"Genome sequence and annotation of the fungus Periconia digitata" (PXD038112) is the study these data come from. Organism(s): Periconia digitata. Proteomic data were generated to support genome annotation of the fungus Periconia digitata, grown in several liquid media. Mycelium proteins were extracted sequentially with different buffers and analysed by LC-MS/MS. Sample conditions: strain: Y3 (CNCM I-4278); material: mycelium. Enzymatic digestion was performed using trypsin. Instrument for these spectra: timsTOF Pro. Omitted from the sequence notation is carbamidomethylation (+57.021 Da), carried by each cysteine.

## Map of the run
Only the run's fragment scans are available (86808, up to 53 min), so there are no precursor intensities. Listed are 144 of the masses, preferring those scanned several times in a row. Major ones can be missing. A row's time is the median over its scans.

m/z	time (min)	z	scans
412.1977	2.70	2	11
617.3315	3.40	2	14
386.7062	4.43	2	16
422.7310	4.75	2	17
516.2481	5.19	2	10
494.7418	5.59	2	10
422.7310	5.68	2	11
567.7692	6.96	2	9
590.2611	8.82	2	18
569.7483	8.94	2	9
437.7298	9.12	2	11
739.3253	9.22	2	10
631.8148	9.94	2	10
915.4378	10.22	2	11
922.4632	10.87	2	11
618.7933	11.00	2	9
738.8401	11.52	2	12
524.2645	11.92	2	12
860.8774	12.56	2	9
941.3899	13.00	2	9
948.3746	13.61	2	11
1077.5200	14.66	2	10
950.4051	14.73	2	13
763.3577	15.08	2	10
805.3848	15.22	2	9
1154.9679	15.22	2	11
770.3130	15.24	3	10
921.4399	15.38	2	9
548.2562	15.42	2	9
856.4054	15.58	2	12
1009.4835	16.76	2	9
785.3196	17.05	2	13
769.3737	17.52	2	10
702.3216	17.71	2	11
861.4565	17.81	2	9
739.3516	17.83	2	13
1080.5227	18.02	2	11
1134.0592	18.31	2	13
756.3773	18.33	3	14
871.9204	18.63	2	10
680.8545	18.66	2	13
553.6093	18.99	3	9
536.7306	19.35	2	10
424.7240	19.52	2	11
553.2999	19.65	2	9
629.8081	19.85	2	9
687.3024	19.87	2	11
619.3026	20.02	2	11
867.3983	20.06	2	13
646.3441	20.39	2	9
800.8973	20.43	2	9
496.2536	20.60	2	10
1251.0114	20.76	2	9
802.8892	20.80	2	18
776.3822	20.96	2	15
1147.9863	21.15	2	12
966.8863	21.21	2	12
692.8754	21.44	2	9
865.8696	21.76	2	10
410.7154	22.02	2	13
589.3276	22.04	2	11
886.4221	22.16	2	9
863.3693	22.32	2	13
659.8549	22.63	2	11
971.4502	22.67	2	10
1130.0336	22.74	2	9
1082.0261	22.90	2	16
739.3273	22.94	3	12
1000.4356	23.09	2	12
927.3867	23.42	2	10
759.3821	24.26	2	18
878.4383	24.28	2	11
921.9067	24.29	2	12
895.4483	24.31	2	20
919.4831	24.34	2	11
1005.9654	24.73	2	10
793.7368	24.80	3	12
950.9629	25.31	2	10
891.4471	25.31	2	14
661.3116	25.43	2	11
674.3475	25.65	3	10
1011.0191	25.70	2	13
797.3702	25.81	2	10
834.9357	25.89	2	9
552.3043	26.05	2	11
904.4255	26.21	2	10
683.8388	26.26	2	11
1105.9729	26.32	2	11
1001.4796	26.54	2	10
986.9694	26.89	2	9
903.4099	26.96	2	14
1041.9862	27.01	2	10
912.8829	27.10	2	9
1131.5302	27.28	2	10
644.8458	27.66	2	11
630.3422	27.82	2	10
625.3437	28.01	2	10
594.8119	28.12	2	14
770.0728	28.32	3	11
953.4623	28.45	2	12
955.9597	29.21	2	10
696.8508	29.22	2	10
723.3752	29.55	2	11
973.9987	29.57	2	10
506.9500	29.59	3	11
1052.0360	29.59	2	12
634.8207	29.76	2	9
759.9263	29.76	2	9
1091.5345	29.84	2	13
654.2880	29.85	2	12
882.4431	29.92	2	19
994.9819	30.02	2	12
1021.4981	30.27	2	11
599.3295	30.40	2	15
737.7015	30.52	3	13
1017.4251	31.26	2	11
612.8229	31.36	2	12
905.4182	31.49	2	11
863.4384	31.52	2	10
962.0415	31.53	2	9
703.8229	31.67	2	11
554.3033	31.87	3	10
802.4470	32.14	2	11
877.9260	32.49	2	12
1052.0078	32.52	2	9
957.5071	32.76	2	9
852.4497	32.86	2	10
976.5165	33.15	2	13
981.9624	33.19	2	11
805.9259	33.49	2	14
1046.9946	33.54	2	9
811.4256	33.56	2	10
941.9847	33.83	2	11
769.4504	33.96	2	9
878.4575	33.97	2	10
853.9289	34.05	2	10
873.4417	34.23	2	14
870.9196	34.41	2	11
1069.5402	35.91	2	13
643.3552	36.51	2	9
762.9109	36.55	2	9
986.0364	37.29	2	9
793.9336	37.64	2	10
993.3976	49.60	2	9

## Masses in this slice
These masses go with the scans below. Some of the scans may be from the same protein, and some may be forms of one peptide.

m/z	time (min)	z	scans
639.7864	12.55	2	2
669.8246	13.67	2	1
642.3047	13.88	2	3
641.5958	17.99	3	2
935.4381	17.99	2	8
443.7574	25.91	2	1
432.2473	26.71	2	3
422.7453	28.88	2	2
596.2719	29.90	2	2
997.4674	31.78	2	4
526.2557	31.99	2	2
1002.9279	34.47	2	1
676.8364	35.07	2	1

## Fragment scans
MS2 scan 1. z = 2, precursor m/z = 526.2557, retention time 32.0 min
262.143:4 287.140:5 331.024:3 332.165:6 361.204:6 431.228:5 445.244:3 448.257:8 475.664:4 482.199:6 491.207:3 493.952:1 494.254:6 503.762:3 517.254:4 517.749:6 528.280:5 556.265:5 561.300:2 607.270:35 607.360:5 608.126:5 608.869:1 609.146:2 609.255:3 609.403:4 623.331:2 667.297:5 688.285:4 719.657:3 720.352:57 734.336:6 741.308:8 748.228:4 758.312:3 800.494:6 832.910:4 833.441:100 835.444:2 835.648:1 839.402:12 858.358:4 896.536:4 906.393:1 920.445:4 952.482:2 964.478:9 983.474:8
Interpretation: SMLLDMVDK, 99%
Labelled peaks: 262.143 [y2] | 332.165 [b3] | 361.204 [y3] | 445.244 [b4] | 517.254 [prec-H2O++] | 517.749 [prec-NH3++] | 607.270 [y5] | 720.352 [y6] | 833.441 [y7] | 964.478 [y8]

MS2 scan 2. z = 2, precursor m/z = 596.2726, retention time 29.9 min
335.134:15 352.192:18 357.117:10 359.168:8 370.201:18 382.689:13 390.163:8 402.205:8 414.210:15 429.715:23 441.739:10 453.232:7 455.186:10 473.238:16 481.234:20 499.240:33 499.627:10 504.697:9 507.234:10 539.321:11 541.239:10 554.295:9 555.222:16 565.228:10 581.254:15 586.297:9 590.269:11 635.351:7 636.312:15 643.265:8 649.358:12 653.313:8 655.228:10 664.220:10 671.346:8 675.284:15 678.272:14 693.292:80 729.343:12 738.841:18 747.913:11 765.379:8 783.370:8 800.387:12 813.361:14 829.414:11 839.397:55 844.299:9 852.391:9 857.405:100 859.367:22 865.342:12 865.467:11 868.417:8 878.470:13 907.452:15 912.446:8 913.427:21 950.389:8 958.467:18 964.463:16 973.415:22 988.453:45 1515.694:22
Interpretation: QAGIEPGFGMQG, 90%
Labelled peaks: 335.134 [y3] | 352.192 [b4-H2O] | 359.168 [int PGFG] | 370.201 [b4] | 481.234 [b5-H2O] | 499.240 [b5] | 653.313 [b7] | 693.292 [y7] | 783.370 [b8-NH3] | 800.387 [b8] | 829.414 [a9] | 839.397 [b9-H2O] | 857.405 [b9] | 988.453 [b10]

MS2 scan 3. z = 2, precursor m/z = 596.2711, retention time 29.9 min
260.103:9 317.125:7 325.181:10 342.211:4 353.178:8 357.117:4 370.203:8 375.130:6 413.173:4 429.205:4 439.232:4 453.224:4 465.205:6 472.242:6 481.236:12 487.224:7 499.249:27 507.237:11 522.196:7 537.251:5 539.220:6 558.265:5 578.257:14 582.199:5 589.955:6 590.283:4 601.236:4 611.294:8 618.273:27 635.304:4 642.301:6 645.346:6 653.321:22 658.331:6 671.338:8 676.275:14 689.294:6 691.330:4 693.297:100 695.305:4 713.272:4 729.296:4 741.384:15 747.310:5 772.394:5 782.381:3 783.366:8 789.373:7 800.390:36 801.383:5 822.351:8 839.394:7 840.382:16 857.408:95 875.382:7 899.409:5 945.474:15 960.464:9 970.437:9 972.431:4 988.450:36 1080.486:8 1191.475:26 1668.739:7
The same precursor as scan 2 and at about the same time. The peaks in common include scan 2's b4, b5, b7, b8, b9, b10 and y7.
Interpretation: QAGIEPGFGMQG, 99%
Labelled peaks: 260.103 [int MQ] | 317.125 [y3-H2O] | 342.211 [a4] | 353.178 [b4-NH3] | 370.203 [b4] | 375.130 [y4-NH3] | 481.236 [b5-H2O] | 499.249 [b5] | 522.196 [y5-NH3] | 539.220 [y5] | 635.304 [b7-H2O] | 653.321 [b7] | 676.275 [y7-NH3] | 693.297 [y7] | 772.394 [a8] | 782.381 [b8-H2O] | 783.366 [b8-NH3] | 800.390 [b8] | 839.394 [b9-H2O] | 840.382 [b9-NH3] | 857.408 [b9] | 970.437 [b10-H2O] | 988.450 [b10]

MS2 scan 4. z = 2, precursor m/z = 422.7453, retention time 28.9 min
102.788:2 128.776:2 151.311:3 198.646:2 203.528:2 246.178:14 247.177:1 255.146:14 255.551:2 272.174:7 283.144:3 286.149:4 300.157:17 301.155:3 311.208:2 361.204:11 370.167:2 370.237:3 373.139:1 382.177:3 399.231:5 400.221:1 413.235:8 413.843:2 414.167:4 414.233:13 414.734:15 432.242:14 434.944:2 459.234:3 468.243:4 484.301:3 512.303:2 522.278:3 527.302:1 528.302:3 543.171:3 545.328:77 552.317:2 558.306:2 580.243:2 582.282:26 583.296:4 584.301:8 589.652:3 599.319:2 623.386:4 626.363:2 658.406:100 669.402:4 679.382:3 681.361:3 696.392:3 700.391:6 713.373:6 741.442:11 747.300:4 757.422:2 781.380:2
Interpretation: WLIADVK, 99%
Labelled peaks: 246.178 [y2] | 272.174 [a2] | 361.204 [y3] | 413.235 [int LIAD] | 414.233 [prec-NH3++] | 432.242 [y4] | 484.301 [b4] | 528.302 [y5-NH3] | 545.328 [y5] | 599.319 [b5] | 658.406 [y6]

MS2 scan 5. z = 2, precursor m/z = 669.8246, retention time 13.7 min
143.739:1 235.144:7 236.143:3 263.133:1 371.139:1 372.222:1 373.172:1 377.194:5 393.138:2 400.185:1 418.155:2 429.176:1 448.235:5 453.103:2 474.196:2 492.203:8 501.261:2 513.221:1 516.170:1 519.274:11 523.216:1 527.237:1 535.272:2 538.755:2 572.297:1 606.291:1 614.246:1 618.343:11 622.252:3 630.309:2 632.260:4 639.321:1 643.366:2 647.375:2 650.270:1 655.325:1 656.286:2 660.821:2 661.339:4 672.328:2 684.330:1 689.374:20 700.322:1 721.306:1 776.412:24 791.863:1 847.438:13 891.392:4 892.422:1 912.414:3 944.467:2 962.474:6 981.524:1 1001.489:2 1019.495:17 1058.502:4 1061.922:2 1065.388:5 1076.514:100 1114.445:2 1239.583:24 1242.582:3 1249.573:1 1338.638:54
Interpretation: VYGGDASAVAATEK, 99%
Labelled peaks: 235.144 [a2] | 263.133 [b2] | 377.194 [y3] | 393.138 [int YGGD] | 448.235 [y4] | 474.196 [b5-H2O] | 492.203 [b5] | 501.261 [y5-H2O] | 519.274 [y5] | 538.755 [y12++] | 618.343 [y6] | 632.260 [b7-H2O] | 650.270 [b7] | 660.821 [prec-H2O++] | 689.374 [y7] | 721.306 [b8] | 776.412 [y8] | 847.438 [y9] | 944.467 [y10-H2O] | 962.474 [y10] | 1001.489 [y11-H2O] | 1019.495 [y11] | 1058.502 [y12-H2O] | 1076.514 [y12] | 1239.583 [y13] | 1338.638 [prec]

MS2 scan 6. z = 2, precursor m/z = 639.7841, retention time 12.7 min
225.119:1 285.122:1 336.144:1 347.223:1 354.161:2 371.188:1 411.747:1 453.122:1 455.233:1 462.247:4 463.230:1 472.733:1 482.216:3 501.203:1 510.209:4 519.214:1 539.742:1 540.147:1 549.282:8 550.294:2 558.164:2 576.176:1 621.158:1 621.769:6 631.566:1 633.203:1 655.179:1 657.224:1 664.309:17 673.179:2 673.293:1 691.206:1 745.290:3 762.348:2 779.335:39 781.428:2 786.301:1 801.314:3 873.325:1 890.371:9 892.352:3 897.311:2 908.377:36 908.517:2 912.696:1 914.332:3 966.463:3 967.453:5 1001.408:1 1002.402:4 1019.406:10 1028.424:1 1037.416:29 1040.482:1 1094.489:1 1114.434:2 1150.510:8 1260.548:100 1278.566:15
Interpretation: QLEEDDSDLSK, 99%
Labelled peaks: 225.119 [b2-NH3] | 347.223 [y3] | 354.161 [b3-NH3] | 371.188 [b3] | 462.247 [y4] | 482.216 [b4-H2O] | 510.209 [y9-H2O++] | 519.214 [y9++] | 549.282 [y5] | 664.309 [y6] | 779.335 [y7] | 890.371 [y8-H2O] | 908.377 [y8] | 914.332 [b8-H2O] | 1019.406 [y9-H2O] | 1037.416 [y9] | 1114.434 [b10-H2O] | 1150.510 [y10]

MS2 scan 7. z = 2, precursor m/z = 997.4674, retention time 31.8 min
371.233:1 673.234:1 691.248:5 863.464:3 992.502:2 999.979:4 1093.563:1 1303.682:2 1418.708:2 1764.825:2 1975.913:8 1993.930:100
Interpretation: TQSGSDDPLTESYEIVPR, 90%
Labelled peaks: 371.233 [y3] | 673.234 [b7-H2O] | 691.248 [b7] | 863.464 [y7] | 992.502 [y8] | 1093.563 [y9] | 1303.682 [y11] | 1418.708 [y12] | 1764.825 [y16] | 1993.930 [prec]

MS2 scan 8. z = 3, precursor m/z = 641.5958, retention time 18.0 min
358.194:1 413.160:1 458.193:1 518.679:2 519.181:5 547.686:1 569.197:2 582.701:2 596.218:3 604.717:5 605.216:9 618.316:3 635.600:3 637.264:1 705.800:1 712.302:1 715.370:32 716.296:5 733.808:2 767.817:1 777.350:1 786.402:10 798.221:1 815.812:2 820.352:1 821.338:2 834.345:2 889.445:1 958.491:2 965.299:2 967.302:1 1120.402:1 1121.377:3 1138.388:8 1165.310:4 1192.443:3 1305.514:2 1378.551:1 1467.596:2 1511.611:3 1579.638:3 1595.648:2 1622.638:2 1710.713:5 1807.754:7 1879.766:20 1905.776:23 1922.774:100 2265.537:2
Interpretation: DPAETETPAATAPVNETR and an iron(III) ion in place of three protons (+52.911 Da), position not fixed by the fragments, 40%; another sequence or form, 60%
Labelled peaks: 358.194 [y6++] | 413.160 [b4] | 618.316 [y5] | 635.600 [prec-H2O+++] | 715.370 [y6] | 786.402 [y7] | 820.352 [y15++] | 958.491 [y9] | 965.299 [b9] | 1622.638 [y15-NH3] | 1710.713 [y16] | 1807.754 [y17] | 1922.774 [prec]

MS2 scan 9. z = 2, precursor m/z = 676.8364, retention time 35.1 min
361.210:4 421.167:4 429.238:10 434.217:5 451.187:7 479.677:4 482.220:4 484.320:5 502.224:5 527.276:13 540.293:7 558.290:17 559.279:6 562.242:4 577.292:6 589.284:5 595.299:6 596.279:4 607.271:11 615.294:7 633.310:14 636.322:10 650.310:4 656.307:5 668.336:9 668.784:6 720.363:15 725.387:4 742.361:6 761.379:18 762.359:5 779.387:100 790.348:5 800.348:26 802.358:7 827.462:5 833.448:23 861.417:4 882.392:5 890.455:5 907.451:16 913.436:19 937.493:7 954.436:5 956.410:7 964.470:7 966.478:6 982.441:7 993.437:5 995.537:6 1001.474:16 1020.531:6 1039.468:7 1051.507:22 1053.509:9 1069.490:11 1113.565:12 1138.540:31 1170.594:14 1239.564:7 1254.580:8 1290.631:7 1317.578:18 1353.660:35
Relative to scan 1, this peptide measures about 301.16 Da heavier. Recurring here: scan 1's y3, y5, y6, y7 and y8.
Interpretation: LTSSMLLDMVDK, 99%
Labelled peaks: 361.210 [y3] | 502.224 [b5-H2O] | 607.271 [y5] | 668.336 [prec-NH3++] | 720.363 [y6] | 833.448 [y7] | 861.417 [b8] | 964.470 [y8] | 1051.507 [y9] | 1138.540 [y10] | 1239.564 [y11]

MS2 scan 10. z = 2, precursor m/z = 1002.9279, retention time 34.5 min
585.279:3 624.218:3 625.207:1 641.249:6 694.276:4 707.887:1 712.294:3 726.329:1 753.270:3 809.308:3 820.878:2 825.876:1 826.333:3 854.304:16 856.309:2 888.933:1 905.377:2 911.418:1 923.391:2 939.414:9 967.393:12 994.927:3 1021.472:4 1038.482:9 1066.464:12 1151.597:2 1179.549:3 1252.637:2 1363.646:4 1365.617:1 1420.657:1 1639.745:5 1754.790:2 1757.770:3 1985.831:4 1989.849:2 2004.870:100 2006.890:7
Interpretation: SYDQFANLVLTECCER, 99%
Labelled peaks: 624.218 [y4] | 641.249 [b5] | 694.276 [b6-H2O] | 712.294 [b6] | 753.270 [y5] | 809.308 [b7-NH3] | 826.333 [b7] | 854.304 [y6] | 911.418 [a8] | 939.414 [b8] | 967.393 [y7] | 1021.472 [b9-NH3] | 1038.482 [b9] | 1066.464 [y8] | 1179.549 [y9] | 1252.637 [b11] | 1363.646 [b12-H2O] | 1639.745 [y13] | 1754.790 [y14] | 2004.870 [prec]

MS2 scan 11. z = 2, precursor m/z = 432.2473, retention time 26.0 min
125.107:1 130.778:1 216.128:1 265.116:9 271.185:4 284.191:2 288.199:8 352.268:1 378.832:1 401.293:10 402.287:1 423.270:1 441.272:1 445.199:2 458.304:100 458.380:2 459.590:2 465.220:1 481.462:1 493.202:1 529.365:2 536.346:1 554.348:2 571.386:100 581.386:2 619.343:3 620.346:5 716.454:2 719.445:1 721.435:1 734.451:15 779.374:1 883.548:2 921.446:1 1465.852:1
Interpretation: EYIGILR, 99%
Labelled peaks: 265.116 [a2] | 288.199 [y2] | 441.272 [y4-NH3] | 445.199 [b4-H2O] | 458.304 [y4] | 571.386 [y5] | 734.451 [y6]

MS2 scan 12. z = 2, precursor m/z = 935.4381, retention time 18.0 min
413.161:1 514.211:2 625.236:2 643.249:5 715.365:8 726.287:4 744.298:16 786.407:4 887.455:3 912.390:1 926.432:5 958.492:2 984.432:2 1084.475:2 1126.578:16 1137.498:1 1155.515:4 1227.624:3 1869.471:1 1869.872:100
Interpretation: DPAETETPAATAPVNETR, 90%
Labelled peaks: 413.161 [b4] | 514.211 [b5] | 625.236 [b6-H2O] | 643.249 [b6] | 715.365 [y6] | 726.287 [b7-H2O] | 744.298 [b7] | 786.407 [y7] | 887.455 [y8] | 912.390 [b9] | 926.432 [prec-H2O++] | 958.492 [y9] | 1084.475 [b11] | 1126.578 [y11] | 1137.498 [b12-H2O] | 1155.515 [b12] | 1227.624 [y12] | 1869.872 [prec]

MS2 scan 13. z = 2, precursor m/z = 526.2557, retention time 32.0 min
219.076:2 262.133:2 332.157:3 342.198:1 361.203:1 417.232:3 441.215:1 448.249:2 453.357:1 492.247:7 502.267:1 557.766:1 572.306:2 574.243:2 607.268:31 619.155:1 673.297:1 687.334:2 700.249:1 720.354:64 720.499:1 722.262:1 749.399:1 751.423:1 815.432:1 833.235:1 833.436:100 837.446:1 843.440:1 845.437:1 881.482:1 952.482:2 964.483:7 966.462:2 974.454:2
The same precursor as scan 1 and at about the same time. Recurring here: that scan's b3, y3, y5, y6, y7 and y8.
Interpretation: SMLLDMVDK, 99%
Labelled peaks: 219.076 [b2] | 262.133 [y2] | 332.157 [b3] | 342.198 [int LLD] | 361.203 [y3] | 417.232 [y7++] | 492.247 [y4] | 607.268 [y5] | 673.297 [b6-H2O] | 720.354 [y6] | 815.432 [y7-H2O] | 833.436 [y7] | 964.483 [y8]

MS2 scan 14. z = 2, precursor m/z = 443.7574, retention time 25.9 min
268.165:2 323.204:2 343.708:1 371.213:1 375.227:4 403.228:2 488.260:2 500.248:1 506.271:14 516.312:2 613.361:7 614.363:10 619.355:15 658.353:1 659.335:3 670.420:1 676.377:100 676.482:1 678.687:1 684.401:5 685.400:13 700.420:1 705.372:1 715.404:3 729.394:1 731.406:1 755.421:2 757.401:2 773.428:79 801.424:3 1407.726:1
Interpretation: LPGLMTVR, 99%
Labelled peaks: 268.165 [b3] | 488.260 [y4-H2O] | 500.248 [int PGLMT] | 506.271 [y4] | 619.355 [y5] | 676.377 [y6] | 755.421 [y7-H2O] | 773.428 [y7]
Likely interfering peptide: SIAPLLDR, charge 2, m/z 442.76; its peaks: 403.228 [y3] | 516.312 [y4] | 613.361 [y5] | 684.401 [y6]

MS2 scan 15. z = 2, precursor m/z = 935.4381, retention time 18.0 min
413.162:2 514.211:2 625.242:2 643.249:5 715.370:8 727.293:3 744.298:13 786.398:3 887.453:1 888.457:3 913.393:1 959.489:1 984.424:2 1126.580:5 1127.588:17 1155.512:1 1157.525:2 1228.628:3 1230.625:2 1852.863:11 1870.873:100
Same precursor as scan 12 and at about the same time. Shared peaks include that scan's b5, b6, b7, b12, y6, y7, y8 and y11.
Interpretation: DPAETETPAATAPVNETR, 90%
Labelled peaks: 413.162 [b4] | 514.211 [b5] | 625.242 [b6-H2O] | 643.249 [b6] | 715.370 [y6] | 744.298 [b7] | 786.398 [y7] | 887.453 [y8] | 1126.580 [y11] | 1155.512 [b12]

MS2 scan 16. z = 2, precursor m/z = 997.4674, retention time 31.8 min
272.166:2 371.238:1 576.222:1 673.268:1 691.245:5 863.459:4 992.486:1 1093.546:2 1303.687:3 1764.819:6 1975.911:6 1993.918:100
The same precursor as scan 7 and at about the same time. Recurring here: that scan's b7, y3, y7, y9, y11 and y16.
Interpretation: TQSGSDDPLTESYEIVPR, 90%
Labelled peaks: 272.166 [y2] | 371.238 [y3] | 576.222 [b6] | 691.245 [b7] | 863.459 [y7] | 1093.546 [y9] | 1303.687 [y11] | 1764.819 [y16] | 1993.918 [prec]

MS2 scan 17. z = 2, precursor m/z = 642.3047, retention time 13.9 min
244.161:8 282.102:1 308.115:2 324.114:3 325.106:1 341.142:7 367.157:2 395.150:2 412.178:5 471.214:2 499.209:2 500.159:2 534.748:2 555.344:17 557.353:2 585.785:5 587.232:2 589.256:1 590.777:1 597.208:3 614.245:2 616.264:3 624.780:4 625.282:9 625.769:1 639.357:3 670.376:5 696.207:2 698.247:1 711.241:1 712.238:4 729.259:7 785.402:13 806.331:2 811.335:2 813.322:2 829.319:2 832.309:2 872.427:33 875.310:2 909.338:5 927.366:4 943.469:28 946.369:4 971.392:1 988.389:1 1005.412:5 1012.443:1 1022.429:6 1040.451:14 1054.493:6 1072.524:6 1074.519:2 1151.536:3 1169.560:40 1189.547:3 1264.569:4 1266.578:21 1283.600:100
Interpretation: NPEASDDPTIPK, 99%
Labelled peaks: 244.161 [y2] | 324.114 [b3-NH3] | 341.142 [b3] | 395.150 [b4-NH3] | 412.178 [b4] | 471.214 [a5] | 499.209 [b5] | 555.344 [y5] | 597.208 [b6-NH3] | 614.245 [b6] | 670.376 [y6] | 711.241 [b7-H2O] | 712.238 [b7-NH3] | 729.259 [b7] | 785.402 [y7] | 872.427 [y8] | 909.338 [b9-H2O] | 927.366 [b9] | 943.469 [y9] | 1022.429 [b10-H2O] | 1040.451 [b10] | 1054.493 [y10-H2O] | 1072.524 [y10] | 1151.536 [y11-H2O] | 1169.560 [y11] | 1283.600 [prec]

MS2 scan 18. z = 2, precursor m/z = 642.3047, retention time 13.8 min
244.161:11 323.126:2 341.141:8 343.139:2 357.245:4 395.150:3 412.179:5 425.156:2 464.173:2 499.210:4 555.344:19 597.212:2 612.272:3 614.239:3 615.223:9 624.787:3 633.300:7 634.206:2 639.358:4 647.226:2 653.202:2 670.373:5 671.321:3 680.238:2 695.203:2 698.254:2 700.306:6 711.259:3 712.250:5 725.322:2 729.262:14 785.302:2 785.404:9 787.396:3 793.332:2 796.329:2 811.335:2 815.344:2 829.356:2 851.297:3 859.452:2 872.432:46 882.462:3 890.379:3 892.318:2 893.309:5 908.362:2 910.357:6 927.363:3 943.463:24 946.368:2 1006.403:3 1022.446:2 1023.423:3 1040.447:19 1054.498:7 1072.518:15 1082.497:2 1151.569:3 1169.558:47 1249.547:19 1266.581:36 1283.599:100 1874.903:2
Same precursor as scan 17 and at about the same time. Recurring here: that scan's y2, y5, y6, y7, y8, y9, y10 and y11.
Interpretation: NPEASDDPTIPK, 99%
Labelled peaks: 244.161 [y2] | 323.126 [b3-H2O] | 341.141 [b3] | 357.245 [y3] | 395.150 [b4-NH3] | 412.179 [b4] | 499.210 [b5] | 555.344 [y5] | 597.212 [b6-NH3] | 614.239 [b6] | 615.223 [int PEASDD] | 633.300 [prec-H2O++] | 670.373 [y6] | 711.259 [b7-H2O] | 712.250 [b7-NH3] | 729.262 [b7] | 785.404 [y7] | 872.432 [y8] | 927.363 [b9] | 943.463 [y9] | 1022.446 [b10-H2O] | 1023.423 [b10-NH3] | 1040.447 [b10] | 1054.498 [y10-H2O] | 1072.518 [y10] | 1151.569 [y11-H2O] | 1169.558 [y11] | 1283.599 [prec]

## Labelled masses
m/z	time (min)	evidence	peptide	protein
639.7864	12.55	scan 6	QLEEDDSDLSK	YAG7-like dimerisation domain-containing protein (A0A9W4XGT7)
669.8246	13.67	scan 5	VYGGDASAVAATEK	YAG7-like dimerisation domain-containing protein (A0A9W4XGT7)
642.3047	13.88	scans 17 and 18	NPEASDDPTIPK	Sm domain-containing protein (A0A9W4U5M1)
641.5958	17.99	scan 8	DPAETETPAATAPVNETR and an iron(III) ion in place of three protons (+52.911 Da), position not fixed by the fragments (only a guess)	YAG7-like dimerisation domain-containing protein (A0A9W4XGT7), if the peptide is right
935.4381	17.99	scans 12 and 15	DPAETETPAATAPVNETR	YAG7-like dimerisation domain-containing protein (A0A9W4XGT7)
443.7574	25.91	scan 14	LPGLMTVR	Sm domain-containing protein (A0A9W4U5M1)
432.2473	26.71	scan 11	EYIGILR	Sm domain-containing protein (A0A9W4U5M1)
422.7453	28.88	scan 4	WLIADVK	Sm domain-containing protein (A0A9W4U5M1)
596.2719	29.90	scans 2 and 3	QAGIEPGFGMQG	Sm domain-containing protein (A0A9W4U5M1)
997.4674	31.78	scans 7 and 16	TQSGSDDPLTESYEIVPR	YAG7-like dimerisation domain-containing protein (A0A9W4XGT7)
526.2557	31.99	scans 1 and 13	SMLLDMVDK	Sm domain-containing protein (A0A9W4U5M1)
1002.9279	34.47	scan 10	SYDQFANLVLTECCER	Sm domain-containing protein (A0A9W4U5M1)
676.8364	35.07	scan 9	LTSSMLLDMVDK	Sm domain-containing protein (A0A9W4U5M1)

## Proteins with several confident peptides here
- Scans 1, 2, 3, 4, 9, 10, 11, 13, 14, 17 and 18: 8 peptides of Sm domain-containing protein (PDIGIT_LOCUS1628, A0A9W4U5M1). These scans cover residues 92-103, 114-136, 141-167 and 220-231 of its 231 residues.
- Scans 5, 6, 7, 12, 15 and 16: 4 peptides of YAG7-like dimerisation domain-containing protein (PDIGIT_LOCUS4164, A0A9W4XGT7). These scans cover residues 197-207, 216-229 and 337-372 of its 455 residues. Scan 8 may belong here too.